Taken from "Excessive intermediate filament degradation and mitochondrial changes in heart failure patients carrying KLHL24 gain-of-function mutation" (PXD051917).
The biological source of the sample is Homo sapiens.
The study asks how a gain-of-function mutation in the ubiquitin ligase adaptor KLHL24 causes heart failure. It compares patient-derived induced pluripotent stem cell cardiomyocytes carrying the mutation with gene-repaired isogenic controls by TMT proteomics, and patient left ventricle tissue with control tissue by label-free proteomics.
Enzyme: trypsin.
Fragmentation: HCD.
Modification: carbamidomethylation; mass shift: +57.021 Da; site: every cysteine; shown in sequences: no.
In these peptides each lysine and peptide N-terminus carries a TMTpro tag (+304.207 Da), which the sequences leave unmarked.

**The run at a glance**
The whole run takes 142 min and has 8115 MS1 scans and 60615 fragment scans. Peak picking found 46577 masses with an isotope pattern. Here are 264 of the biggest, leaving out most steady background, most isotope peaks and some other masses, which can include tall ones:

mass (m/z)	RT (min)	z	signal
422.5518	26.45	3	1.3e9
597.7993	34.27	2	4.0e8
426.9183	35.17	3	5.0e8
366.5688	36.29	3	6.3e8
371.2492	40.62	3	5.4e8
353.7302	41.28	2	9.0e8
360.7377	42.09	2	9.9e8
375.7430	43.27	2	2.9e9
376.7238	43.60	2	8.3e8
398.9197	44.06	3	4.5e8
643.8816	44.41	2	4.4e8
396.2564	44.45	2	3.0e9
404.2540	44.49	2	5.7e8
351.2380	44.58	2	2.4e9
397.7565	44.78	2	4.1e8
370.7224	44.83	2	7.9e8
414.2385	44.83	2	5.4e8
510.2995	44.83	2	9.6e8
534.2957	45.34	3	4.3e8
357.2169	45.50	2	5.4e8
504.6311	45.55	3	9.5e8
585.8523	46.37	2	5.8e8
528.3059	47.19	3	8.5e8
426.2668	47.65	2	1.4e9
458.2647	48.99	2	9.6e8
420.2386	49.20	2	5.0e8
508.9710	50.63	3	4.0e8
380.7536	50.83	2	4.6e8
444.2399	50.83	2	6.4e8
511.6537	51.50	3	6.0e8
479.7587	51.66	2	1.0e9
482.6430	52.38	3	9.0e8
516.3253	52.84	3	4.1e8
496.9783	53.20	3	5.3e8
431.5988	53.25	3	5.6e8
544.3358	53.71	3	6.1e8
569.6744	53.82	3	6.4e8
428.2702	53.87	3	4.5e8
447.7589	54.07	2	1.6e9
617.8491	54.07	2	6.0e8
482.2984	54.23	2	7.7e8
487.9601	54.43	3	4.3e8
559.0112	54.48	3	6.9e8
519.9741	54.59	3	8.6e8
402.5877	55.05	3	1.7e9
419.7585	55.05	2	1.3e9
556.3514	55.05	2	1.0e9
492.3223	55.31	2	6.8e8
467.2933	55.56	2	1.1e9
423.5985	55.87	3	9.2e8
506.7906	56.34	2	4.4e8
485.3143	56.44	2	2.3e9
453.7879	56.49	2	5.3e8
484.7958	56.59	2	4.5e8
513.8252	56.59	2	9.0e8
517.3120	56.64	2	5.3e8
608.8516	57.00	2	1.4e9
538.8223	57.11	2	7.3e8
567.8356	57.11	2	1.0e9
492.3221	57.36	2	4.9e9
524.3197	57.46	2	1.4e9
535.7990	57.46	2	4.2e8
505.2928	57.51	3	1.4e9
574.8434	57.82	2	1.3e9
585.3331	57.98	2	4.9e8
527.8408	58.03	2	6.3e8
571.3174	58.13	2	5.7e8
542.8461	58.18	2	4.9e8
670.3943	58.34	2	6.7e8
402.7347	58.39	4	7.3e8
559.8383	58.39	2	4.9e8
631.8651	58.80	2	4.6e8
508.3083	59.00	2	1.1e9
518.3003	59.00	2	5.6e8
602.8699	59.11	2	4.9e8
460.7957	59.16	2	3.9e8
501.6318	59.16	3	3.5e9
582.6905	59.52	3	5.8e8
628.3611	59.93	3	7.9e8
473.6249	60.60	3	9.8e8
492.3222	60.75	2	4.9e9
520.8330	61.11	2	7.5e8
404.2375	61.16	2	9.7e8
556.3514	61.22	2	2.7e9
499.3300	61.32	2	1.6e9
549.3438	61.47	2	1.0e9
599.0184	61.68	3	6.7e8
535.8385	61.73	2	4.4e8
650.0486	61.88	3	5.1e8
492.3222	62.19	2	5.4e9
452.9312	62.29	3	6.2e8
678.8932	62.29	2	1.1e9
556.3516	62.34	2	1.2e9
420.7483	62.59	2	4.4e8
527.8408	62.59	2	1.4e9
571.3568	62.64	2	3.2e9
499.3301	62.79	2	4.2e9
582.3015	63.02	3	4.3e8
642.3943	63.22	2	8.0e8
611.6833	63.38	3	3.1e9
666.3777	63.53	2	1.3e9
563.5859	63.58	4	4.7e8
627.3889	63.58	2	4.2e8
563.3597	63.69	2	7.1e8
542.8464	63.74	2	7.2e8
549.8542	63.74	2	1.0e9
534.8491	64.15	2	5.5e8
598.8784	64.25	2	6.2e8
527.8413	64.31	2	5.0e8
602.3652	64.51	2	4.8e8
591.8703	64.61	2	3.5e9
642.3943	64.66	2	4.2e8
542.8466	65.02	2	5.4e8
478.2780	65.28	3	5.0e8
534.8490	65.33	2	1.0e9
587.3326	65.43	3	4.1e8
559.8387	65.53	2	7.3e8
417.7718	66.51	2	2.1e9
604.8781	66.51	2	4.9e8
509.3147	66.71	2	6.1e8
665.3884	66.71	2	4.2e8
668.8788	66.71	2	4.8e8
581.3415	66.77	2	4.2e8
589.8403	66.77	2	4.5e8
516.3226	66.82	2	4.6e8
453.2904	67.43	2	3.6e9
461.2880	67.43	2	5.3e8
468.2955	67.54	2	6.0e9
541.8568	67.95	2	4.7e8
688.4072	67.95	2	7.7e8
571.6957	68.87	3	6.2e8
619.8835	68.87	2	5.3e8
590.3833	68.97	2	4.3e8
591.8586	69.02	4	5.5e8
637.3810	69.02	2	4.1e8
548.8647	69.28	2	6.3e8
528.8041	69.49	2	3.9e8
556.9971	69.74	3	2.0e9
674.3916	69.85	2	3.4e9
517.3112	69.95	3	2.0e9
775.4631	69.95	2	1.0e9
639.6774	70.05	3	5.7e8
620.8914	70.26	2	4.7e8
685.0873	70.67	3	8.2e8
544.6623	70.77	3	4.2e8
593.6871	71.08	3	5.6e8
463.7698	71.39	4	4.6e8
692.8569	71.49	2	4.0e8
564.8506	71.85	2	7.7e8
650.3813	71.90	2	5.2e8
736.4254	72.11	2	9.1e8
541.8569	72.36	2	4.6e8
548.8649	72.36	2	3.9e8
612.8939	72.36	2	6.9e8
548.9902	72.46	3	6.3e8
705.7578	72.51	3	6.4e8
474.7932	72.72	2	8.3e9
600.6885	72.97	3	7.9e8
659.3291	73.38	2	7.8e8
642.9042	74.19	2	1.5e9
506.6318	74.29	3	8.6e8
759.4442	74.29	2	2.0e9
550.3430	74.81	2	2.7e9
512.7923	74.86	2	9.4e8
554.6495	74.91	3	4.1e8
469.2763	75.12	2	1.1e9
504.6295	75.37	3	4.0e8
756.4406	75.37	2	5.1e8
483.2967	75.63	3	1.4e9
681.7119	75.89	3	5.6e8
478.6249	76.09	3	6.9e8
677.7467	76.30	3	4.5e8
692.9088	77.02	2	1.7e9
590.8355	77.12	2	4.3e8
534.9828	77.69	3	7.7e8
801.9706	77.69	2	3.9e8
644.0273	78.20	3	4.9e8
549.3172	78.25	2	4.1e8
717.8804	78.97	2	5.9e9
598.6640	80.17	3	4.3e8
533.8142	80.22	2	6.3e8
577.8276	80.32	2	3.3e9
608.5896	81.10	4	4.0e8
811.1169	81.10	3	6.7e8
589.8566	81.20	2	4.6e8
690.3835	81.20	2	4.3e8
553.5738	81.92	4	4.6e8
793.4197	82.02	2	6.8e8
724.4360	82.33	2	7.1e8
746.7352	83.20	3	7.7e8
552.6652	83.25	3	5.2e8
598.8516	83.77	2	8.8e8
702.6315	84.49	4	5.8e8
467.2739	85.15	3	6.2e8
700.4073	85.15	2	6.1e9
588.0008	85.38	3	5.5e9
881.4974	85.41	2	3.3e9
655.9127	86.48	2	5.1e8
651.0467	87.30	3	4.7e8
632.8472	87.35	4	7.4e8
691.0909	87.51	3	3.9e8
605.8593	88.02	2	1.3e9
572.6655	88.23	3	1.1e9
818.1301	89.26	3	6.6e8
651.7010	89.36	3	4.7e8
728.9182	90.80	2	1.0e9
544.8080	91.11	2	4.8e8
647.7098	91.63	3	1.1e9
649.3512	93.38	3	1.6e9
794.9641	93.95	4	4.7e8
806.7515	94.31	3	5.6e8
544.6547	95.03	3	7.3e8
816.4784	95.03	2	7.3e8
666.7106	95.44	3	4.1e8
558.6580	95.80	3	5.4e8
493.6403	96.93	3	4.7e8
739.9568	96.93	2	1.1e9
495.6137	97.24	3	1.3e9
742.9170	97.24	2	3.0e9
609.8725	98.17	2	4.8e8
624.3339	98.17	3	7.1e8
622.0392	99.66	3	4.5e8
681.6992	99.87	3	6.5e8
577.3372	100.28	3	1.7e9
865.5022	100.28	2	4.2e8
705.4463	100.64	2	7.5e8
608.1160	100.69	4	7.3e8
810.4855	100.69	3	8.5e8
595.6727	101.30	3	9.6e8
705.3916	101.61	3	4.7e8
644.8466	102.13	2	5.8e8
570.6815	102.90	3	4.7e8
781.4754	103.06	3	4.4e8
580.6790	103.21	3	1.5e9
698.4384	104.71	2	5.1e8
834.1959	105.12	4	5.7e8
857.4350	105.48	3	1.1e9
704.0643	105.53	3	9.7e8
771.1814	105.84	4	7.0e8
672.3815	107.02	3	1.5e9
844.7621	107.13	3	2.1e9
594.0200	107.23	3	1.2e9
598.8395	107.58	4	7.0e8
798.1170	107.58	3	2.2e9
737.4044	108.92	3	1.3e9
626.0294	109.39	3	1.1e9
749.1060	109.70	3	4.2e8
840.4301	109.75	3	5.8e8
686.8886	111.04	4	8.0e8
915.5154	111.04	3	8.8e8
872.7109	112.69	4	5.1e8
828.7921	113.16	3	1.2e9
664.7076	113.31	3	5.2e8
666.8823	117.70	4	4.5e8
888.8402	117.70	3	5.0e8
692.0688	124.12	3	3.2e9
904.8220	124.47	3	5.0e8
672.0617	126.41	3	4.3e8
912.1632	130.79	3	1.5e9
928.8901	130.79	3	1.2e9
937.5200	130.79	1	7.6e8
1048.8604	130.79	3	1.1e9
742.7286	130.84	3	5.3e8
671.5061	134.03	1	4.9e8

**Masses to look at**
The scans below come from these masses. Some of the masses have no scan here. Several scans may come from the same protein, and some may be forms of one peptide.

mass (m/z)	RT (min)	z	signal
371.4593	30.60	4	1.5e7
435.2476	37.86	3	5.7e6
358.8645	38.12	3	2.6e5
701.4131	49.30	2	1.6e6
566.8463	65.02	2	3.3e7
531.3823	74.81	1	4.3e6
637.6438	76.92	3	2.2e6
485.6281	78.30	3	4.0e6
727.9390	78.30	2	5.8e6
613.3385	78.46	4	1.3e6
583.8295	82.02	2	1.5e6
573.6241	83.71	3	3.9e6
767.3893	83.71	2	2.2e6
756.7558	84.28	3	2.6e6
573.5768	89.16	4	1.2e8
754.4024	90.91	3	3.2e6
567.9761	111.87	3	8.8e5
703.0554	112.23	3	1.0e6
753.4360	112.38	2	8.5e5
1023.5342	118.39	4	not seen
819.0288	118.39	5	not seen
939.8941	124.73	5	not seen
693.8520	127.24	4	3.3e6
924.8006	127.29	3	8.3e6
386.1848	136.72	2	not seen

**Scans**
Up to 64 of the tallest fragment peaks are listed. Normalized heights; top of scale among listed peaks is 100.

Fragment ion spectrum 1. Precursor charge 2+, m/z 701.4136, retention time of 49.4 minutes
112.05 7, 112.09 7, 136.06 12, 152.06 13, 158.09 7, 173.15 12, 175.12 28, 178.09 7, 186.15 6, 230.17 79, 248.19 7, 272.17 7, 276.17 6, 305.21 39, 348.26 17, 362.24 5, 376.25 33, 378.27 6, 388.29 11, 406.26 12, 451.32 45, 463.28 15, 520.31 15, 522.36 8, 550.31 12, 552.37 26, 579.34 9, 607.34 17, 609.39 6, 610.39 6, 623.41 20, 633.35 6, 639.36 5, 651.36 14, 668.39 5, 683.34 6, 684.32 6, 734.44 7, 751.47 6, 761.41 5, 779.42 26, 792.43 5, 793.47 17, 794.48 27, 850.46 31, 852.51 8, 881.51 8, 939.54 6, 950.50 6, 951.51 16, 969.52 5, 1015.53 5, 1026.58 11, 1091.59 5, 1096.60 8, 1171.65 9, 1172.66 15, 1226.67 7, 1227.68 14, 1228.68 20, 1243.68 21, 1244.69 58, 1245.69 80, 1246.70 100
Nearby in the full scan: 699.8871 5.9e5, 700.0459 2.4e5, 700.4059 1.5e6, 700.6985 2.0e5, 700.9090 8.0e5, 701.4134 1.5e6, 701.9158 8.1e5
Peak assignments: 451.32 -> y1 +K, 552.37 -> y2 +T, 623.41 -> y3 +A, 751.47 -> y4 +Q, 852.51 -> y5 +T, 939.54 -> y6 +S, 1026.58 -> y7 +S, 376.25 -> b1 +A, 463.28 -> b2 +S, 550.31 -> b3 +S, 651.36 -> b4 +T, 779.42 -> b5 +Q, 850.46 -> b6 +A, 951.51 -> b7 +T, 734.44 -> y4-NH3, 633.35 -> b4-H2O, 761.41 -> b5-H2O, 348.26 -> a1, 305.21 -> tag ion
Best candidate: ASSTQATK (confidence 0.99)
Protein: U4/U6 small nuclear ribonucleoprotein Prp4 (PRPF4, O43172)

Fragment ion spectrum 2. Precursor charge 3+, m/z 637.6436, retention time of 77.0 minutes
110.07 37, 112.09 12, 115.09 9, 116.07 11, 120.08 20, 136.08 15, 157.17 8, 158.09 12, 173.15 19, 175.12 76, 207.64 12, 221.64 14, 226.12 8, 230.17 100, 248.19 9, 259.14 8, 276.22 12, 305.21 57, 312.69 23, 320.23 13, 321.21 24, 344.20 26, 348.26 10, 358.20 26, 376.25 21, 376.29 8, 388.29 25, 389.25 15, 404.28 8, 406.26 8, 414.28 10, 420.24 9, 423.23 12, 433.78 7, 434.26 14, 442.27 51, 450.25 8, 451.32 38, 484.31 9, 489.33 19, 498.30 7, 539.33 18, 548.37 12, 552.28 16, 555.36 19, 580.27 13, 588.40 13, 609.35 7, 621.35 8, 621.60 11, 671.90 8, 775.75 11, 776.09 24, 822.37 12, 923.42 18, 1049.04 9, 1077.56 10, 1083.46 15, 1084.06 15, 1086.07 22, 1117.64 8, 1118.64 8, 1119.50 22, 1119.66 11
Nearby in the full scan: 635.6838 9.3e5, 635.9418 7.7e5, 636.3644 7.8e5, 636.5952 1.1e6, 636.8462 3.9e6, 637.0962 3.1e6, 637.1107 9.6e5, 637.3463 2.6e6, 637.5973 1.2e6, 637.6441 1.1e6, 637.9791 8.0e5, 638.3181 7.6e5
Peak assignments: 175.12 -> y1 +R, 389.25 -> y3 +TL, 822.37 -> y7, 923.42 -> y8 +T, 1083.46 -> y9 +C, 442.27 -> b1 +H, 221.64 -> b1++, 555.36 -> b2 +L, 358.20 -> b3++ +C, 158.09 -> y1-NH3, 414.28 -> a1, 110.07 -> imm. H, 112.09 -> imm. R-NH3, 305.21 -> tag ion
Best candidate: HLCLCTSCADTLR (confidence 0.99)
Protein: E3 ubiquitin-protein ligase MGRN1 (MGRN1, O60291)

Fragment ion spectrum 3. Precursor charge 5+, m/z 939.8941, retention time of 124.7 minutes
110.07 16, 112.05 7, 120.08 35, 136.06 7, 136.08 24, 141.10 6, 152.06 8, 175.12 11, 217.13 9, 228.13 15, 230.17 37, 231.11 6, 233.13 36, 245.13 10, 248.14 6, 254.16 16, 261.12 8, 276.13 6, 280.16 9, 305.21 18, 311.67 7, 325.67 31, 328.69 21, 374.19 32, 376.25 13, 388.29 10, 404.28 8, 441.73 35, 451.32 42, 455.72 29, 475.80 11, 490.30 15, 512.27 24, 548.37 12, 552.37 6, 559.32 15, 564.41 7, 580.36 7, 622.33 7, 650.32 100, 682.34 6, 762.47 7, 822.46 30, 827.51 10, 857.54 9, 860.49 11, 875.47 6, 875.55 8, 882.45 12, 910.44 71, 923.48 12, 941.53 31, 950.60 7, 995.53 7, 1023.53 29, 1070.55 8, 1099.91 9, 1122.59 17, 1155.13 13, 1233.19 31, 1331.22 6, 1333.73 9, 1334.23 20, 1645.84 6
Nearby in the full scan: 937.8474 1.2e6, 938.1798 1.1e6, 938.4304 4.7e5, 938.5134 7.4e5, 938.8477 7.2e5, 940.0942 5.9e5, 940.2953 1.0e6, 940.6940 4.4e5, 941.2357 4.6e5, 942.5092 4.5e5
Peak assignments: 451.32 -> y1 +K, 552.37 -> y2 +T, 950.60 -> y5 +RLE, 475.80 -> y5++, 875.47 -> y12++, 1233.19 -> y15++ +PWK, 822.46 -> y15+++, 941.53 -> y18+++ +PFL, 1099.91 -> y23+++, 376.25 -> b1 +A, 490.30 -> b2 +N, 650.32 -> b3 +C, 910.44 -> b5 +PY, 1023.53 -> b6 +I, 1122.59 -> b7 +V, 622.33 -> a3, 882.45 -> a5, 995.53 -> a6, 217.13 -> internal-PF-CO, 228.13 -> internal-VQ, 233.13 -> internal-PY-CO, 245.13 -> internal-PF, 248.14 -> internal-QF-CO, 261.12 -> internal-PY, 276.13 -> internal-QF, 120.08 -> imm. F, 136.08 -> imm. Y, 305.21 -> tag ion
Best candidate: ANCPYIVQFGSTDDPFLPWKEQQEVADRLETK selected as M+1 (confidence 0.90)
Protein: Serine hydrolase RBBP9 (RBBP9, O75884)

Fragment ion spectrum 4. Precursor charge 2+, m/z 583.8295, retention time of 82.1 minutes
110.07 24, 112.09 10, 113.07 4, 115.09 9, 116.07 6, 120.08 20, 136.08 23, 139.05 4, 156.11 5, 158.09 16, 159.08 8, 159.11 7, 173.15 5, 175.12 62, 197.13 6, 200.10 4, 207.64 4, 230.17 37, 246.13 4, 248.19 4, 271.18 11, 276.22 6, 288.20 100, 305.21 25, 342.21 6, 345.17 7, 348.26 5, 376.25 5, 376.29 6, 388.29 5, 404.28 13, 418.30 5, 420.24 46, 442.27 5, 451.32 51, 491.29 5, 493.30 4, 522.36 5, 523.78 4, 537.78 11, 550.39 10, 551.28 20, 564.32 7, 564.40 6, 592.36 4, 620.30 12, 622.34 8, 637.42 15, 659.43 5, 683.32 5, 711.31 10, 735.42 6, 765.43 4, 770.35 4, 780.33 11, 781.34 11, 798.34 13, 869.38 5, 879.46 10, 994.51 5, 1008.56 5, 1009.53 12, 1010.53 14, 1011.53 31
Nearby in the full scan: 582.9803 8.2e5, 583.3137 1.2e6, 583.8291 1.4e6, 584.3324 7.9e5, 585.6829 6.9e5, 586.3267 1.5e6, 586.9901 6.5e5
Peak assignments: 175.12 -> y1 +R, 288.20 -> y2 +L, 404.28 -> b1 +V, 564.32 -> b2 +C, 879.46 -> b5 +LSD, 158.09 -> y1-NH3, 271.18 -> y2-NH3, 376.29 -> a1, 112.09 -> imm. R-NH3, 305.21 -> tag ion
Best candidate: VCLSDLR (confidence 0.55); VCISDLR (confidence 0.30)
Protein: E3 ubiquitin-protein ligase MGRN1 (MGRN1, O60291) (or a close relative)
Further peaks fit a co-eluting peptide: DMCSAQLSVK (3+, m/z 582.98): 451.32 -> y1, 550.39 -> y2, 551.28 -> b2, 637.42 -> y3, 711.31 -> b3, 798.34 -> b4, 869.38 -> b5

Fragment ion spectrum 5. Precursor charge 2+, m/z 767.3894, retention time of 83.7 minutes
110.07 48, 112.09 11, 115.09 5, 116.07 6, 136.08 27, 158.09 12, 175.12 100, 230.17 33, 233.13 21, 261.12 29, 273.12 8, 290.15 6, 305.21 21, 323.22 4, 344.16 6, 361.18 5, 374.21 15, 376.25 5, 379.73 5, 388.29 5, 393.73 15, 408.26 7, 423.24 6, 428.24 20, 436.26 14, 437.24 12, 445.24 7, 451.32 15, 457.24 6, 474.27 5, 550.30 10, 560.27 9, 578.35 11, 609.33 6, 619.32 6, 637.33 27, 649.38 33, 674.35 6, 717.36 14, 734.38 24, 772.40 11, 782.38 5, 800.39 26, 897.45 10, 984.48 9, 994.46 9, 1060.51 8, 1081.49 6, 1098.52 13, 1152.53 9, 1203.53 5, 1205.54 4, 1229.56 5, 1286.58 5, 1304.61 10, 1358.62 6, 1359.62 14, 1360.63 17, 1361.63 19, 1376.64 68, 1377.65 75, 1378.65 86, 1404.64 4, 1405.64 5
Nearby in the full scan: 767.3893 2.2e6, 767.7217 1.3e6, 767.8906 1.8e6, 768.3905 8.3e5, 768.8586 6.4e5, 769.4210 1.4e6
Peak assignments: 175.12 -> y1 +R, 290.15 -> y2 +D, 361.18 -> y3 +A, 474.27 -> y4 +L, 734.38 -> y6 +PY, 984.48 -> y8 +SY, 1098.52 -> y9 +N, 436.26 -> b1 +M, 550.30 -> b2 +N, 637.33 -> b3 +S, 800.39 -> b4 +Y, 897.45 -> b5 +P, 1060.51 -> b6 +Y, 158.09 -> y1-NH3, 273.12 -> y2-NH3, 344.16 -> y3-NH3, 457.24 -> y4-NH3, 717.36 -> y6-NH3, 1081.49 -> y9-NH3, 619.32 -> b3-H2O, 782.38 -> b4-H2O, 408.26 -> a1, 609.33 -> a3, 772.40 -> a4, 374.21 -> internal-PYL, 445.24 -> internal-PYLA, 560.27 -> internal-PYLAD, 112.09 -> imm. R-NH3, 136.08 -> imm. Y, 305.21 -> tag ion
Best candidate: MNSYPYLADR (confidence 0.99)
Protein: RNA-binding protein 7 (RBM7, Q9Y580)

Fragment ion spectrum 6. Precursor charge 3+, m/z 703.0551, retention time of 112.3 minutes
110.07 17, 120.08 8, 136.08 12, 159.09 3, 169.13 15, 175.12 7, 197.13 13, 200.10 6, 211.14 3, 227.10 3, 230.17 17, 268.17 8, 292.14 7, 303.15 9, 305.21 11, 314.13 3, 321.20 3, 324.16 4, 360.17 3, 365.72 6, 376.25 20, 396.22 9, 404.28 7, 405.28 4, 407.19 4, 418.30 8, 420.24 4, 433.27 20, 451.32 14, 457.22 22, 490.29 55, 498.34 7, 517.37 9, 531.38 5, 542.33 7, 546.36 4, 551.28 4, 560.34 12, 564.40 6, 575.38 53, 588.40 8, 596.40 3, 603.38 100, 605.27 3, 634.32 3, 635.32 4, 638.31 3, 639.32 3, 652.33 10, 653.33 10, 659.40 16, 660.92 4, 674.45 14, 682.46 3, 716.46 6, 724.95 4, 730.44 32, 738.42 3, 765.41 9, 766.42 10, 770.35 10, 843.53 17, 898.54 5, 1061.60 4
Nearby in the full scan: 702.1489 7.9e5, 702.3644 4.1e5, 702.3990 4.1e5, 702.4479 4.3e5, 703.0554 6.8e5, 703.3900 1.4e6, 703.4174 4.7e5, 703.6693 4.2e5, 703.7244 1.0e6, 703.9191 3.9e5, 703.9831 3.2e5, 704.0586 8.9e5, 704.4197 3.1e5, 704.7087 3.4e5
Peak assignments: 303.15 -> y2 +HF, 360.17 -> y3 +G, 457.22 -> y4 +P, 770.35 -> y7 +PTD, 376.25 -> b1 +A, 560.34 -> b3 +PS, 659.40 -> b4 +V, 730.44 -> b5 +A, 843.53 -> b6 +L, 765.41 -> y15-H2O++, 542.33 -> b3-H2O, 268.17 -> internal-PVA, 292.14 -> internal-PGH, 314.13 -> internal-PTD, 396.22 -> internal-PVAQ, 605.27 -> internal-PTDPGH, 110.07 -> imm. H, 120.08 -> imm. F, 305.21 -> tag ion
Best candidate: APSVALPVAQVPTDPGHF (confidence 0.99)
Protein: Heat shock protein beta-6 (HSPB6, O14558)

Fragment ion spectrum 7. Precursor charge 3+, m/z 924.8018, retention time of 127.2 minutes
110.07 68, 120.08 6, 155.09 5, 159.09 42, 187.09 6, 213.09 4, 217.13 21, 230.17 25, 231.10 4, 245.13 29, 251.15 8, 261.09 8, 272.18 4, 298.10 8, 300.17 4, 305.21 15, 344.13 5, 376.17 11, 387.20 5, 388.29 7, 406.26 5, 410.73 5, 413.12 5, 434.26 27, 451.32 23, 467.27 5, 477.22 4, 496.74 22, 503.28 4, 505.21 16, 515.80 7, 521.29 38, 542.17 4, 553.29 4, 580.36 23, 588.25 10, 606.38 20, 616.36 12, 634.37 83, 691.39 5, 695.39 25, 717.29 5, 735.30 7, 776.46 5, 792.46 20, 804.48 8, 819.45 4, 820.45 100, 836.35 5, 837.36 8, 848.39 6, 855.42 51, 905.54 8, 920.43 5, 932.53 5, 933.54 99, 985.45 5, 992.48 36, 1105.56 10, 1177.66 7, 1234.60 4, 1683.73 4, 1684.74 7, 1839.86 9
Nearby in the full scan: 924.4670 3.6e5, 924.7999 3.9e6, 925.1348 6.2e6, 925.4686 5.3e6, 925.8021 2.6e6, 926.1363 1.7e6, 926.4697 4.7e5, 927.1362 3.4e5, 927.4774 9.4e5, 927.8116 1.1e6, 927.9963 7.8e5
Peak assignments: 451.32 -> y1 +K, 580.36 -> y2 +E, 695.39 -> y3 +D, 855.42 -> y4 +C, 992.48 -> y5 +H, 496.74 -> y5++, 1105.56 -> y6 +L, 553.29 -> y6++, 1234.60 -> y7 +E, 1839.86 -> y12, 920.43 -> y12++, 434.26 -> b1 +E, 521.29 -> b2 +S, 634.37 -> b3 +I, 820.45 -> b4 +W, 933.54 -> b5 +L, 1177.66 -> b7 +PF, 503.28 -> b2-H2O, 616.36 -> b3-H2O, 406.26 -> a1, 606.38 -> a3, 792.46 -> a4, 905.54 -> a5, 213.09 -> internal-ET-H2O, 217.13 -> internal-PF-CO, 231.10 -> internal-ET, 245.13 -> internal-PF, 251.15 -> internal-LH, 261.09 -> internal-ME, 272.18 -> internal-IW-CO, 298.10 -> internal-HC, 300.17 -> internal-IW, 376.17 -> internal-PFM, 387.20 -> internal-SIW, 413.12 -> internal-HCD, 505.21 -> internal-PFME, 542.17 -> internal-HCDE, 735.30 -> internal-PFMETE, 110.07 -> imm. H, 120.08 -> imm. F, 159.09 -> imm. W, 305.21 -> tag ion
Best candidate: ESIWLPFMETELHCDEK (confidence 0.99)
Protein: Serine hydrolase RBBP9 (RBBP9, O75884)

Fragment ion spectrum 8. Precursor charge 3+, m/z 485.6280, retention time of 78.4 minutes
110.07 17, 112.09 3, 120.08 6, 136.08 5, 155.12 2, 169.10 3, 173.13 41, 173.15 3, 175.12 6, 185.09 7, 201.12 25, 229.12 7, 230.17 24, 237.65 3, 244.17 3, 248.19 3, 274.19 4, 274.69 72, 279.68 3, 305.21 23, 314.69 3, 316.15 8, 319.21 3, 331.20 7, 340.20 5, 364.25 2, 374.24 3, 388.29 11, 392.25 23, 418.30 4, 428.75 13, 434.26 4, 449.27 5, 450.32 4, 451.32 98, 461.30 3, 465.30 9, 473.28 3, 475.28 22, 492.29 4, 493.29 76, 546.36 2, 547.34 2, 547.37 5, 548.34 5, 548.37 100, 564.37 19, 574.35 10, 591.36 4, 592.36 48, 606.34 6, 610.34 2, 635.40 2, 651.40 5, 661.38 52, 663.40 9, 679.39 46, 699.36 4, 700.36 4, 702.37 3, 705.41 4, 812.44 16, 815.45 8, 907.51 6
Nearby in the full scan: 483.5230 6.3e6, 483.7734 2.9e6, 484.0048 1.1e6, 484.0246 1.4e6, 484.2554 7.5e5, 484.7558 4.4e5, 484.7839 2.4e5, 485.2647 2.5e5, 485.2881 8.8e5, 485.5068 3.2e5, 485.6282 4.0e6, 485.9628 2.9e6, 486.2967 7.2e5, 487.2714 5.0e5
Peak assignments: 451.32 -> y1 +K, 548.37 -> y2 +P, 274.69 -> y2++, 663.40 -> y3 +D, 392.25 -> b1 +S, 493.29 -> b2 +T, 592.36 -> b3 +V, 679.39 -> b4 +S, 907.51 -> b6 +LD, 473.28 -> y6-NH3++, 475.28 -> b2-H2O, 574.35 -> b3-H2O, 661.38 -> b4-H2O, 364.25 -> a1, 465.30 -> a2, 564.37 -> a3, 651.40 -> a4, 173.13 -> internal-TV-CO, 201.12 -> internal-TV, 229.12 -> internal-LD, 316.15 -> internal-SLD, 305.21 -> tag ion
Best candidate: STVSLDPK (confidence 0.99)
Protein: U4/U6 small nuclear ribonucleoprotein Prp4 (PRPF4, O43172)

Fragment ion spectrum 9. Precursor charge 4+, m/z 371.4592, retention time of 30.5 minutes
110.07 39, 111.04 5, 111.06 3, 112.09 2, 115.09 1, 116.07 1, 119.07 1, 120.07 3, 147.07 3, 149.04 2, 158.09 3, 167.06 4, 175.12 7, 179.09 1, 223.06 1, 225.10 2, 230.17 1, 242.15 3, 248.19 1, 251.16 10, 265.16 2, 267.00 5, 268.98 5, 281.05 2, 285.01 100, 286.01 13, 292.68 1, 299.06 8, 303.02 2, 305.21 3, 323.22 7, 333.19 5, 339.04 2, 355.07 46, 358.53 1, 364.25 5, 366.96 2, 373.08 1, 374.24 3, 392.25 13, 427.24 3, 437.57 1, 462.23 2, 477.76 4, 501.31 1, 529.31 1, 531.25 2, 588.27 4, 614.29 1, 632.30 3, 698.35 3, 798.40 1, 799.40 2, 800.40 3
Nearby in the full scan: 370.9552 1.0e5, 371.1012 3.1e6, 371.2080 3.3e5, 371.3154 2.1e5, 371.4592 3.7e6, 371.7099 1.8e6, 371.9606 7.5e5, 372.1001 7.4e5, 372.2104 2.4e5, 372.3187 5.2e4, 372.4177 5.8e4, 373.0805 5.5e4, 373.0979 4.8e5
Peak assignments: no ion series assigned
Best candidate: no reliable match

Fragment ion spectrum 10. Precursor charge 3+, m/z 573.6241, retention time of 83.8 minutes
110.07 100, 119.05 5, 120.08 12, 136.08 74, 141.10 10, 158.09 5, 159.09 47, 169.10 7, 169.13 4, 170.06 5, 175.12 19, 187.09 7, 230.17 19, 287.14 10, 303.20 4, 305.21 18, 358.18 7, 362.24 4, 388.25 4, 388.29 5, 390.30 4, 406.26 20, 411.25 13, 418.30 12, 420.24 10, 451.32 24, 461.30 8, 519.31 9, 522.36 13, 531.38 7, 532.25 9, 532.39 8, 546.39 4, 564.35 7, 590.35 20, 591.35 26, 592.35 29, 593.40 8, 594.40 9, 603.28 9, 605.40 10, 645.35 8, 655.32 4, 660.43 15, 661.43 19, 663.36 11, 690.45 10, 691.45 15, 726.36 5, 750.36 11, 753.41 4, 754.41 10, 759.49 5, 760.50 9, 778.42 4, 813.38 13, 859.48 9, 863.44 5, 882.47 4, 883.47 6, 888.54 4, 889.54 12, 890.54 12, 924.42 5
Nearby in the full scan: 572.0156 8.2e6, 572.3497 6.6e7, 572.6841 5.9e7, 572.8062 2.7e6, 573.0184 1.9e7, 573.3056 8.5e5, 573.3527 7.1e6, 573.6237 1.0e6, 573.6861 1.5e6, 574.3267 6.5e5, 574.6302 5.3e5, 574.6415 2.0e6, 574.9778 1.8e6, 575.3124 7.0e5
Peak assignments: 175.12 -> y1 +R, 411.25 -> y3 +VH, 655.32 -> y5 +ED, 726.36 -> y6 +A, 813.38 -> y7 +S, 406.26 -> b1 +T, 592.35 -> b2 +W, 778.42 -> b3 +W, 158.09 -> y1-NH3, 924.42 -> y8-NH3, 564.35 -> a2, 110.07 -> imm. H, 159.09 -> imm. W, 305.21 -> tag ion
Best candidate: TWWQSAEDVHR (confidence 0.99)
Protein: Netrin-4 (NTN4, Q9HB63)
Further peaks fit a co-eluting peptide: LLEVEHPAAK (3+, m/z 572.35): 451.32 -> y1, 522.36 -> y2, 531.38 -> b2, 593.40 -> y3, 660.43 -> b3, 690.45 -> y4, 759.49 -> b4, 888.54 -> b5

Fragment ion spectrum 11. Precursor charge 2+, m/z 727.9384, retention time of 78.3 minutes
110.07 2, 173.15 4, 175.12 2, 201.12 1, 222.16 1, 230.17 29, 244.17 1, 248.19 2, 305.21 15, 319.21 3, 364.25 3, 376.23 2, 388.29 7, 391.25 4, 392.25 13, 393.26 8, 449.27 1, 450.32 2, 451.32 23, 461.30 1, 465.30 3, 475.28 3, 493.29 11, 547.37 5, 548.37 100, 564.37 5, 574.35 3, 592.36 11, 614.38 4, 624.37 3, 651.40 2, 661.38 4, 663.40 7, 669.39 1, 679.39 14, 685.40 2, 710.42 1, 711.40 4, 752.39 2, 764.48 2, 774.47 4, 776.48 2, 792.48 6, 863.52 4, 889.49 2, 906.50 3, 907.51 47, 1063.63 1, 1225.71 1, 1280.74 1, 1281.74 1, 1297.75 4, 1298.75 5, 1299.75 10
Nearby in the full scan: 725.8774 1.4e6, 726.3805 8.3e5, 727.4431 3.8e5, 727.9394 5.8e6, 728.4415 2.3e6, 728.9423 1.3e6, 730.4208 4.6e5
The same neutral mass as scan 8, at another charge and at about the same time. Recurring here: scan 8's b1, b2, b3, b4, b6, y1, y2 and y3.
Peak assignments: 451.32 -> y1 +K, 548.37 -> y2 +P, 663.40 -> y3 +D, 776.48 -> y4 +L, 863.52 -> y5 +S, 1063.63 -> y7 +TV, 392.25 -> b1 +S, 493.29 -> b2 +T, 592.36 -> b3 +V, 679.39 -> b4 +S, 792.48 -> b5 +L, 907.51 -> b6 +D, 475.28 -> b2-H2O, 574.35 -> b3-H2O, 661.38 -> b4-H2O, 774.47 -> b5-H2O, 889.49 -> b6-H2O, 364.25 -> a1, 465.30 -> a2, 564.37 -> a3, 651.40 -> a4, 764.48 -> a5, 201.12 -> internal-TV, 305.21 -> tag ion
Best candidate: STVSLDPK (confidence 0.99)
Protein: U4/U6 small nuclear ribonucleoprotein Prp4 (PRPF4, O43172)

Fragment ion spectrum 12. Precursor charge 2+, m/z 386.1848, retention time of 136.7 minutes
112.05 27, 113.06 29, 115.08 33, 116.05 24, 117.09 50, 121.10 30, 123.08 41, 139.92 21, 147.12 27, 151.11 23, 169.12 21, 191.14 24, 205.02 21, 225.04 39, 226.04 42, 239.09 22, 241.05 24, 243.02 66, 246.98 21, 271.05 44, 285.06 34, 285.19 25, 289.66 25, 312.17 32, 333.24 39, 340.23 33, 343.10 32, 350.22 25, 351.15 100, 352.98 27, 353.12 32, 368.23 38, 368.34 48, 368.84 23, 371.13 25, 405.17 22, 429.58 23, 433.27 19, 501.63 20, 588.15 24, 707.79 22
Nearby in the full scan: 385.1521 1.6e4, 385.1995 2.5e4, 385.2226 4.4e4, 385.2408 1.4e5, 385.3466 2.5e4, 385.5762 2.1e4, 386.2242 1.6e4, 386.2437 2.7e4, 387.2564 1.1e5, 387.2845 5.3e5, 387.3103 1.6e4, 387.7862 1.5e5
Peak assignments: no ion series assigned
Best candidate: no peptide assigned

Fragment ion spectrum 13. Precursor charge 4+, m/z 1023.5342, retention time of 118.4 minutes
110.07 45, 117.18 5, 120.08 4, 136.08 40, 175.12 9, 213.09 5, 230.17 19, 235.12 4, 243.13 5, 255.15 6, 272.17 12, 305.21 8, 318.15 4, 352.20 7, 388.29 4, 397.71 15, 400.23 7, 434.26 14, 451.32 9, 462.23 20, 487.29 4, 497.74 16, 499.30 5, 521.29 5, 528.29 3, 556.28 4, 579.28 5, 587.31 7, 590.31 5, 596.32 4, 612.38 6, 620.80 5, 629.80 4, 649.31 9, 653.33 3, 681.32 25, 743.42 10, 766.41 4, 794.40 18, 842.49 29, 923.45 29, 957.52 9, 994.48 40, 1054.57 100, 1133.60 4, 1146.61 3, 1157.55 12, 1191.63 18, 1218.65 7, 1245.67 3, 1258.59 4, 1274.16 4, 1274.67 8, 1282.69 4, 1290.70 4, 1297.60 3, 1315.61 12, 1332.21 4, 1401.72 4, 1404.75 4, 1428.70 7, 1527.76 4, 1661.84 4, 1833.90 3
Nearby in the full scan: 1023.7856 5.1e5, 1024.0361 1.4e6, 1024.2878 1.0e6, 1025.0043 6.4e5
Peak assignments: 175.12 -> y1 +R, 272.17 -> y2 +P, 400.23 -> y3 +Q, 499.30 -> y4 +V, 612.38 -> y5 +L, 743.42 -> y6 +M, 842.49 -> y7 +V, 957.52 -> y8 +D, 1054.57 -> y9 +P, 1191.63 -> y10 +H, 596.32 -> y10++, 1290.70 -> y11 +V, 1404.75 -> y12 +N, 1661.84 -> y14 +QE, 1833.90 -> y16 +GD, 1133.60 -> y17++ +K, 1218.65 -> y19++ +GL, 1282.69 -> y20++ +Q, 1332.21 -> y21++ +V, 434.26 -> b1 +E, 521.29 -> b2 +S, 681.32 -> b3 +C, 794.40 -> b4 +L, 923.45 -> b5 +E, 994.48 -> b6 +A, 1157.55 -> b7 +Y, 1258.59 -> b8 +T, 1315.61 -> b9 +G, 1428.70 -> b10 +I, 1527.76 -> b11 +V, 255.15 -> y2-NH3, 587.31 -> y10-H2O++, 1274.16 -> y20-NH3++, 1297.60 -> b9-H2O, 653.33 -> a3, 766.41 -> a4, 213.09 -> internal-PD, 235.12 -> internal-HP, 243.13 -> internal-LE, 556.28 -> internal-PDVML, 110.07 -> imm. H, 136.08 -> imm. Y, 305.21 -> tag ion, 1274.67 -> y20-NH3++ isotope
Best candidate: ESCLEAYTGIVQGLKGDQENVHPDVMLVQPR (confidence 0.99)
Protein: Importin subunit beta-1 (KPNB1, Q14974)

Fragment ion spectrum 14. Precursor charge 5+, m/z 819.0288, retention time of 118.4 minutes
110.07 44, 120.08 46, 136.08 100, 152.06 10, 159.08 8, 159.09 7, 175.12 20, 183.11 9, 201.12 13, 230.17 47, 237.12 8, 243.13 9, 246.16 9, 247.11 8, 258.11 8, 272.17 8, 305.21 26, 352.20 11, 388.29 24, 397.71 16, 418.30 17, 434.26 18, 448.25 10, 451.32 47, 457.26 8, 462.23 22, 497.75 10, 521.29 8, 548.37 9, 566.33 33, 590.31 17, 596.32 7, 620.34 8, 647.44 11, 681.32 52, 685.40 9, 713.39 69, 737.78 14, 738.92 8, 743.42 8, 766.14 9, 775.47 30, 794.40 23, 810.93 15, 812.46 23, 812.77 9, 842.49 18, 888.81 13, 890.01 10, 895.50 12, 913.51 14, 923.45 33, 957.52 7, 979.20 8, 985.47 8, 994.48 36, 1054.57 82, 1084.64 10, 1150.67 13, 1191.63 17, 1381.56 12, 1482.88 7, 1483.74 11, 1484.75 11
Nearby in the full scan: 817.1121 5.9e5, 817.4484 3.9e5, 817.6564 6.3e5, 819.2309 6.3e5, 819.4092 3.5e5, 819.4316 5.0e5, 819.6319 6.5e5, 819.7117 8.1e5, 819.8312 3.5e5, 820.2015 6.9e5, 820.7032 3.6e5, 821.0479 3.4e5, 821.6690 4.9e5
The same neutral mass as scan 13, at another charge and at about the same time. Shared peaks include that scan's y1, y2, y6, y7, y8, y9, y10 and y10++.
Peak assignments: 175.12 -> y1 +R, 272.17 -> y2 +P, 743.42 -> y6, 842.49 -> y7 +V, 957.52 -> y8 +D, 1054.57 -> y9 +P, 1191.63 -> y10 +H, 596.32 -> y10++, 812.77 -> y19+++, 434.26 -> b1 +E, 521.29 -> b2 +S, 681.32 -> b3 +C, 794.40 -> b4 +L, 923.45 -> b5 +E, 994.48 -> b6 +A, 110.07 -> imm. H, 136.08 -> imm. Y, 305.21 -> tag ion
Best candidate: ESCLEAYTGIVQGLKGDQENVHPDVMLVQPR (confidence 0.90)
Protein: Importin subunit beta-1 (KPNB1, Q14974)

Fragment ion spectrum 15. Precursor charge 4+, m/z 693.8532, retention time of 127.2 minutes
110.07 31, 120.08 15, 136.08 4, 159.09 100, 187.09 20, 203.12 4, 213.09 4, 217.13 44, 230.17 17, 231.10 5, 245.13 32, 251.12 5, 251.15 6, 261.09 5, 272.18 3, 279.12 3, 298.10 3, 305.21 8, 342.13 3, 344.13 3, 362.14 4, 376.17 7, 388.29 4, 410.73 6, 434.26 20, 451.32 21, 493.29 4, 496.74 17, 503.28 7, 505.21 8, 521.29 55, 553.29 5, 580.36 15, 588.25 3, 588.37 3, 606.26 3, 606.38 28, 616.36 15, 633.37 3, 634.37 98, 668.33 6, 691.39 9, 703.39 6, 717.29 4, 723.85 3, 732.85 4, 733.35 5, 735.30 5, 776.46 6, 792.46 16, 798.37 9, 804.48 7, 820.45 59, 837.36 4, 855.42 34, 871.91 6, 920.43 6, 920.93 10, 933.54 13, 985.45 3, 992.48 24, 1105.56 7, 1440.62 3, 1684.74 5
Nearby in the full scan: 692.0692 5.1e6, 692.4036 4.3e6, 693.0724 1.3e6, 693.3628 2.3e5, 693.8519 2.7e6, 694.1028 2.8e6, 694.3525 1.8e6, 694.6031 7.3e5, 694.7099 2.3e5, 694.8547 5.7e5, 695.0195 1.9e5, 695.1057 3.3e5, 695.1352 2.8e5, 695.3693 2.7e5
Same neutral mass as scan 7, at another charge and at about the same time. The peaks in common include scan 7's y1, y2, y4, y5, y5++, y6, y6++ and y12++.
Peak assignments: 451.32 -> y1 +K, 580.36 -> y2 +E, 855.42 -> y4 +CD, 992.48 -> y5 +H, 496.74 -> y5++, 1105.56 -> y6 +L, 553.29 -> y6++, 668.33 -> y8++ +TE, 732.85 -> y9++ +E, 798.37 -> y10++ +M, 871.91 -> y11++ +F, 920.43 -> y12++ +P, 434.26 -> b1 +E, 521.29 -> b2 +S, 634.37 -> b3 +I, 820.45 -> b4 +W, 933.54 -> b5 +L, 723.85 -> y9-H2O++, 503.28 -> b2-H2O, 616.36 -> b3-H2O, 493.29 -> a2, 606.38 -> a3, 792.46 -> a4, 213.09 -> internal-ET-H2O, 217.13 -> internal-PF-CO, 231.10 -> internal-ET, 245.13 -> internal-PF, 251.12 -> internal-FM-CO, 251.15 -> internal-LH, 261.09 -> internal-ME, 279.12 -> internal-FM, 298.10 -> internal-HC, 344.13 -> internal-MET-H2O, 362.14 -> internal-MET, 376.17 -> internal-PFM, 505.21 -> internal-PFME, 606.26 -> internal-PFMET, 735.30 -> internal-PFMETE, 110.07 -> imm. H, 120.08 -> imm. F, 159.09 -> imm. W, 305.21 -> tag ion, 733.35 -> y9++ isotope, 920.93 -> y12++ isotope
Best candidate: ESIWLPFMETELHCDEK (confidence 0.99)
Protein: Serine hydrolase RBBP9 (RBBP9, O75884)

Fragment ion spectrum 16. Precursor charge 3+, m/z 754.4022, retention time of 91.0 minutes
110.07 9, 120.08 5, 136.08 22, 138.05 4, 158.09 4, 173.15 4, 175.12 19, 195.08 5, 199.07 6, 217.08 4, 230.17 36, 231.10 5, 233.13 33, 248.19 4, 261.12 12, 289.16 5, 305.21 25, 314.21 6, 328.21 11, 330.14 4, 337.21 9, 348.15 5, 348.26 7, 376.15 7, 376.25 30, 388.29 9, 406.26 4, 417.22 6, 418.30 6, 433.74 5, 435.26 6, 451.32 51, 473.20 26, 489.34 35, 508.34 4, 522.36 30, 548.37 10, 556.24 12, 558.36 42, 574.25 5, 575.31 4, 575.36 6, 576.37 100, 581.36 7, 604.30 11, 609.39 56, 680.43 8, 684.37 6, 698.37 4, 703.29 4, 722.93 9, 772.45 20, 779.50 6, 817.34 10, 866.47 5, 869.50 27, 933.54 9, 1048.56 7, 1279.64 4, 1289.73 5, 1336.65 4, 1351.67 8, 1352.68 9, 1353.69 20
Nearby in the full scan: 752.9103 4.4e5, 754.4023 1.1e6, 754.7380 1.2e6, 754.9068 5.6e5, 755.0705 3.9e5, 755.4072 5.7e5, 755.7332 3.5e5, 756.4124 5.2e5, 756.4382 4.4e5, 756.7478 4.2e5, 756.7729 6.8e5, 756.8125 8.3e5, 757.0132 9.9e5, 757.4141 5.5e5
Peak assignments: 451.32 -> y1 +K, 522.36 -> y2 +A, 609.39 -> y3 +S, 772.45 -> y4 +Y, 869.50 -> y5 +P, 435.26 -> y5++, 376.25 -> b1 +A, 489.34 -> b2 +L, 576.37 -> b3 +S, 933.54 -> b6 +PPY, 1048.56 -> b7 +D, 558.36 -> b3-H2O, 348.26 -> a1, 548.37 -> a3, 199.07 -> internal-DT-H2O, 217.08 -> internal-DT, 231.10 -> internal-TE, 233.13 -> internal-PY-CO, 261.12 -> internal-PY, 330.14 -> internal-PYS-H2O, 348.15 -> internal-PYS, 376.15 -> internal-PYD, 473.20 -> internal-PPYD, 574.25 -> internal-PPYDT, 703.29 -> internal-PPYDTE, 136.08 -> imm. Y, 305.21 -> tag ion
Best candidate: ALSPPYDTENPYSAK (confidence 0.99)
Protein: Netrin-4 (NTN4, Q9HB63)

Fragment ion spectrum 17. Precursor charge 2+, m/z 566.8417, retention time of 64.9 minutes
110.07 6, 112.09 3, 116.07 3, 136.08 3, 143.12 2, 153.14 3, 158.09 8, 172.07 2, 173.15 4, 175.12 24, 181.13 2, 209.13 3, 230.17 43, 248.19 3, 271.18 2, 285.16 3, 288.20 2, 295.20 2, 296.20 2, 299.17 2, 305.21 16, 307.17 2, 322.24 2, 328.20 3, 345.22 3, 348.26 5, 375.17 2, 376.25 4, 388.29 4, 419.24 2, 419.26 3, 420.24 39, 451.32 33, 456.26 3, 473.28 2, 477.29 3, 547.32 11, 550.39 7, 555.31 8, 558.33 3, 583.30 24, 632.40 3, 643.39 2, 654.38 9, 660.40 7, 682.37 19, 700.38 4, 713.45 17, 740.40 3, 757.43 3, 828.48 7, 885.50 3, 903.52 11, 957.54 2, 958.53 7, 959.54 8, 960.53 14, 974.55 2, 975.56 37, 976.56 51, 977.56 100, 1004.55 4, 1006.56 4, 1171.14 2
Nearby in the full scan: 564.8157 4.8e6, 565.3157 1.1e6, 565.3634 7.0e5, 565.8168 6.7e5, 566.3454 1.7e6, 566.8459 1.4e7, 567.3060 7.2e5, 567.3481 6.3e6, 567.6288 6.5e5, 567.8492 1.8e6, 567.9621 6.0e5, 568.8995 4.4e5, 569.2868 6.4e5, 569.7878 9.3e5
Peak assignments: 175.12 -> y1 +R, 288.20 -> y2 +L, 345.22 -> y3 +G, 473.28 -> y4 +Q, 643.39 -> y6 +GI, 757.43 -> y7 +N, 376.25 -> b1 +A, 547.32 -> b3 +NG, 660.40 -> b4 +I, 158.09 -> y1-NH3, 271.18 -> y2-NH3, 328.20 -> y3-NH3, 456.26 -> y4-NH3, 740.40 -> y7-NH3, 348.26 -> a1, 632.40 -> a4, 558.33 -> precursor-NH3++, 112.09 -> imm. R-NH3, 305.21 -> tag ion
Best candidate: ANGIQGLR (confidence 0.90)
Protein: Insulin-degrading enzyme (IDE, P14735)

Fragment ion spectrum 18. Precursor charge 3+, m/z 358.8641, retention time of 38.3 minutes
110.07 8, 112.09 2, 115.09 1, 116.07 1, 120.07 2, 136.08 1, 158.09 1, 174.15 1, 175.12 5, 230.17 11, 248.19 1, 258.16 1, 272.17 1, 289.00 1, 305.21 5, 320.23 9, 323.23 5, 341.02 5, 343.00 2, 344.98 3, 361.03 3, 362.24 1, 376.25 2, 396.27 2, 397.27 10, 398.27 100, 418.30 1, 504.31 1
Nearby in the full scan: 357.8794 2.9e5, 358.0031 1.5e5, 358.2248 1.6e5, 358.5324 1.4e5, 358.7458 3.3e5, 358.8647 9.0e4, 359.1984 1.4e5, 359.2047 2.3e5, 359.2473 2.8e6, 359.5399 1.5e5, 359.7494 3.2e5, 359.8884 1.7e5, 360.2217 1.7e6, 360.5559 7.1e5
Peak assignments: 175.12 -> y1 +R, 418.30 -> b1 +L, 158.09 -> y1-NH3, 110.07 -> imm. H, 112.09 -> imm. R-NH3, 305.21 -> tag ion
Best candidate: LAGGHCR (confidence 0.35)
Protein: KICSTOR complex protein SZT2 (SZT2, Q5T011), if the peptide is right

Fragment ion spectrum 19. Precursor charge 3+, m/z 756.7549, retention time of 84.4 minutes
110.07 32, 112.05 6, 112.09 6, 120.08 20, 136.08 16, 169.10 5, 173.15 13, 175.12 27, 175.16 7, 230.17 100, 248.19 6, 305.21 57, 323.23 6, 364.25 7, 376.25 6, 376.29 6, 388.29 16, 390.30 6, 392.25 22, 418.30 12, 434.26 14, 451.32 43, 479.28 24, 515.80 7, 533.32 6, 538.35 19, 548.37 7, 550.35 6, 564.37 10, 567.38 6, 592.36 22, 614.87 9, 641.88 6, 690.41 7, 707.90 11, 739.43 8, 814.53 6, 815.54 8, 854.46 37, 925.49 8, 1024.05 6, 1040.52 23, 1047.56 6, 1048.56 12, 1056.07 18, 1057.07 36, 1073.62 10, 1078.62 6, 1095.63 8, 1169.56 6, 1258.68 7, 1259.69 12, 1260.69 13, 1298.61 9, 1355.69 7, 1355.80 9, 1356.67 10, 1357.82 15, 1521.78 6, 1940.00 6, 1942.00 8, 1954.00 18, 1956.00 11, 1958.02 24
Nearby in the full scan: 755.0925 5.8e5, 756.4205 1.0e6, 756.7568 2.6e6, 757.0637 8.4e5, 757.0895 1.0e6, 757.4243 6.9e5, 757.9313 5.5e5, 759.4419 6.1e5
Peak assignments: 451.32 -> y1 +K, 538.35 -> y2 +S, 550.35 -> y4++ +EK, 614.87 -> y5++ +E, 707.90 -> y7++ +AD, 392.25 -> b1 +S, 479.28 -> b2 +S, 592.36 -> b3 +I, 739.43 -> b4 +F, 854.46 -> b5 +D, 925.49 -> b6 +A, 1040.52 -> b7 +D, 1169.56 -> b8 +E, 1298.61 -> b9 +E, 364.25 -> a1, 564.37 -> a3, 120.08 -> imm. F, 305.21 -> tag ion
Best candidate: SSIFDADEEKSK (confidence 0.99)
Protein: ADP-ribosylation factor-binding protein GGA2 (GGA2, Q9UJY4)

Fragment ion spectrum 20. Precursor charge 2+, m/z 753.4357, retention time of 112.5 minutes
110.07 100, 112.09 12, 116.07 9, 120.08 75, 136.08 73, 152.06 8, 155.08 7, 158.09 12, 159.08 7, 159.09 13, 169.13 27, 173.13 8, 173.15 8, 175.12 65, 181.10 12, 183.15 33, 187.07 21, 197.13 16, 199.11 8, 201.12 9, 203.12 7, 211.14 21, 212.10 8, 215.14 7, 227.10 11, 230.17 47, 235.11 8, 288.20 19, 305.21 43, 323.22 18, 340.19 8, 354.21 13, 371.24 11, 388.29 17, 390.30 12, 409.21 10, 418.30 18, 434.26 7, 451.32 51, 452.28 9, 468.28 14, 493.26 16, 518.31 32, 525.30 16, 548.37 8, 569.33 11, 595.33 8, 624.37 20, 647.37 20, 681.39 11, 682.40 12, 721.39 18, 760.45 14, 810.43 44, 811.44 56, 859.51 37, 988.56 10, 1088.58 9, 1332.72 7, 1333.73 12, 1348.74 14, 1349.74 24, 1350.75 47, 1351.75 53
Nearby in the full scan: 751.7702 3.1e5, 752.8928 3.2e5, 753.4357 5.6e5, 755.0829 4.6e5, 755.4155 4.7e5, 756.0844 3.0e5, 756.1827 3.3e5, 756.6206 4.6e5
Peak assignments: 175.12 -> y1 +R, 371.24 -> y3 +PV, 518.31 -> y4 +F, 1088.58 -> y9, 418.30 -> b1 +I, 647.37 -> b3 +ND, 760.45 -> b4 +L, 988.56 -> b6 +VE, 158.09 -> y1-NH3, 354.21 -> y3-NH3, 390.30 -> a1, 112.09 -> imm. R-NH3, 120.08 -> imm. F, 305.21 -> tag ion
Best candidate: INDLVEFPVR (confidence 0.99)
Protein: Ubiquitin carboxyl-terminal hydrolase 19 (USP19, O94966)

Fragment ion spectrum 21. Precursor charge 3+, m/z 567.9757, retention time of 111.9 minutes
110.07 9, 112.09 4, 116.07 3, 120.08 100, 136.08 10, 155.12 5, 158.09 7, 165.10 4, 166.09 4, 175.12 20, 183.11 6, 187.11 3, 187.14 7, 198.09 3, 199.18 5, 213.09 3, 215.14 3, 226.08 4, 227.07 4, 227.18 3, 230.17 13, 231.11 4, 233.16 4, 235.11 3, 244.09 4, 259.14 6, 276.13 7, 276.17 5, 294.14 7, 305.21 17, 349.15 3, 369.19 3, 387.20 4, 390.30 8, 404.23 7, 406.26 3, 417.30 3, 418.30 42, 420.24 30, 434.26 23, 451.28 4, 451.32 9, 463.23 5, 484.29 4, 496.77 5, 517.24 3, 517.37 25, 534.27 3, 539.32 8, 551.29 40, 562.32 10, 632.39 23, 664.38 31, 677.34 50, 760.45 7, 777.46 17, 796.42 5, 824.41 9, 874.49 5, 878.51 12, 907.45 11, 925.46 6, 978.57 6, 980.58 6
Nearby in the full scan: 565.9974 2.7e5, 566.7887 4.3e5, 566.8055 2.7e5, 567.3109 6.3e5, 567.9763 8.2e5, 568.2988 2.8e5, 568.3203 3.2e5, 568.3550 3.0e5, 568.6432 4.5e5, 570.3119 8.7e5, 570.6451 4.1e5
Peak assignments: 175.12 -> y1 +R, 276.17 -> y2 +T, 404.23 -> y3 +Q, 551.29 -> y4 +F, 664.38 -> y5 +I, 777.46 -> y6 +L, 878.51 -> y7 +T, 434.26 -> b1 +E, 562.32 -> b2 +Q, 677.34 -> b3 +D, 824.41 -> b4 +F, 925.46 -> b5 +T, 158.09 -> y1-NH3, 259.14 -> y2-NH3, 387.20 -> y3-NH3, 534.27 -> y4-NH3, 907.45 -> b5-H2O, 406.26 -> a1, 796.42 -> a4, 187.14 -> internal-TL-CO, 199.18 -> internal-LI-CO, 215.14 -> internal-TL, 227.18 -> internal-LI, 244.09 -> internal-QD, 276.13 -> internal-FQ, 112.09 -> imm. R-NH3, 120.08 -> imm. F, 305.21 -> tag ion
Best candidate: EQDFTLIFQTR (confidence 0.99)
Protein: Ubiquitin carboxyl-terminal hydrolase 19 (USP19, O94966)

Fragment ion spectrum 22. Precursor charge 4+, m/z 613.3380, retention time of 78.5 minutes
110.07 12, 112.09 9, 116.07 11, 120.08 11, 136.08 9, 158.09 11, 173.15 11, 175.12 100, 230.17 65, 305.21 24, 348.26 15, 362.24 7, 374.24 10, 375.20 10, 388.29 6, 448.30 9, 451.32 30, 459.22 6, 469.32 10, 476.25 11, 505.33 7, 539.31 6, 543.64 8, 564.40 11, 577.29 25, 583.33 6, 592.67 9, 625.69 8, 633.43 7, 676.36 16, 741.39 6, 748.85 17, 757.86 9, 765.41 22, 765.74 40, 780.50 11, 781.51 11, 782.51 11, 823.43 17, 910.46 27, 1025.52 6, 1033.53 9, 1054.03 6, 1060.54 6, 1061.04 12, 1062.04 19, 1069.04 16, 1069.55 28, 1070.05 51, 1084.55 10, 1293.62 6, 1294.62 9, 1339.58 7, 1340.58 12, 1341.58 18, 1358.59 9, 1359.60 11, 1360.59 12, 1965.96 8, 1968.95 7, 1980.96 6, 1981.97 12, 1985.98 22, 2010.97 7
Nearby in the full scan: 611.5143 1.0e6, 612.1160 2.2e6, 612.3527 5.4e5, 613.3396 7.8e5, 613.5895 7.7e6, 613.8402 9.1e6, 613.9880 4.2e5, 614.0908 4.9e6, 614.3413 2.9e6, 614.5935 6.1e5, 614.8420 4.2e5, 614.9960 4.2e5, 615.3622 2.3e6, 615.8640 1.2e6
Peak assignments: no ion series assigned
Best candidate: no peptide assigned

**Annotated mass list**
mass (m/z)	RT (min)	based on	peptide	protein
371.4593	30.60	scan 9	not assigned	-
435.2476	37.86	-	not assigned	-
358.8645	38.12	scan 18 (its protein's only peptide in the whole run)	LAGGHCR (only a guess)	SZT2, if the peptide is right (rests on one peptide)
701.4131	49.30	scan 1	ASSTQATK	PRPF4
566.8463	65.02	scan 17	ANGIQGLR	IDE
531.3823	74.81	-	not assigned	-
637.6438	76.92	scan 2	HLCLCTSCADTLR	MGRN1
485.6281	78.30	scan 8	STVSLDPK	PRPF4
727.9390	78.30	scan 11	STVSLDPK	PRPF4
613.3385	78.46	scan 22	not assigned	-
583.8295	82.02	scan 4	VCLSDLR (I or L uncertain)	MGRN1 (or a close relative)
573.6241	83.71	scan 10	TWWQSAEDVHR	NTN4
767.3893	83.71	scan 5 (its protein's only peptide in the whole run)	MNSYPYLADR	RBM7 (rests on one peptide)
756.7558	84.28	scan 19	SSIFDADEEKSK	GGA2
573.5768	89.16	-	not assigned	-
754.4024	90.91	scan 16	ALSPPYDTENPYSAK	NTN4
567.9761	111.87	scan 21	EQDFTLIFQTR	USP19
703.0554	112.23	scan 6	APSVALPVAQVPTDPGHF	HSPB6
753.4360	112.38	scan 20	INDLVEFPVR	USP19
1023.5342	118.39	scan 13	ESCLEAYTGIVQGLKGDQENVHPDVMLVQPR	KPNB1
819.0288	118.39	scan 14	ESCLEAYTGIVQGLKGDQENVHPDVMLVQPR	KPNB1
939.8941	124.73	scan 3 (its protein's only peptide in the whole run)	ANCPYIVQFGSTDDPFLPWKEQQEVADRLETK selected as M+1	RBBP9 (rests on one peptide)
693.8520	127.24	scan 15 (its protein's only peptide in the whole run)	ESIWLPFMETELHCDEK	RBBP9 (rests on one peptide)
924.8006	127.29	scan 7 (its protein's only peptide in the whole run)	ESIWLPFMETELHCDEK	RBBP9 (rests on one peptide)
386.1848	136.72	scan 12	not assigned	-

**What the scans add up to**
- Scans 1, 8 and 11: 2 peptides of U4/U6 small nuclear ribonucleoprotein Prp4 (PRPF4, O43172). These scans cover residues 6-13 and 285-292 of its 522 residues.
- Scans 2 and 4: 2 peptides of E3 ubiquitin-protein ligase MGRN1 (MGRN1, O60291). These scans cover residues 280-286 and 295-307 of its 552 residues. 1 of the peptides could also come from a close relative.
- Scans 3, 7 and 15: 2 peptides of Serine hydrolase RBBP9 (RBBP9, O75884). These scans cover residues 52-68 and 125-156 of its 186 residues.
- Scans 10 and 16: 2 peptides of Netrin-4 (NTN4, Q9HB63). These scans cover residues 104-114 and 200-214 of its 628 residues.
- Scans 20 and 21: 2 peptides of Ubiquitin carboxyl-terminal hydrolase 19 (USP19, O94966). These scans cover residues 317-327 and 1121-1130 of its 1318 residues.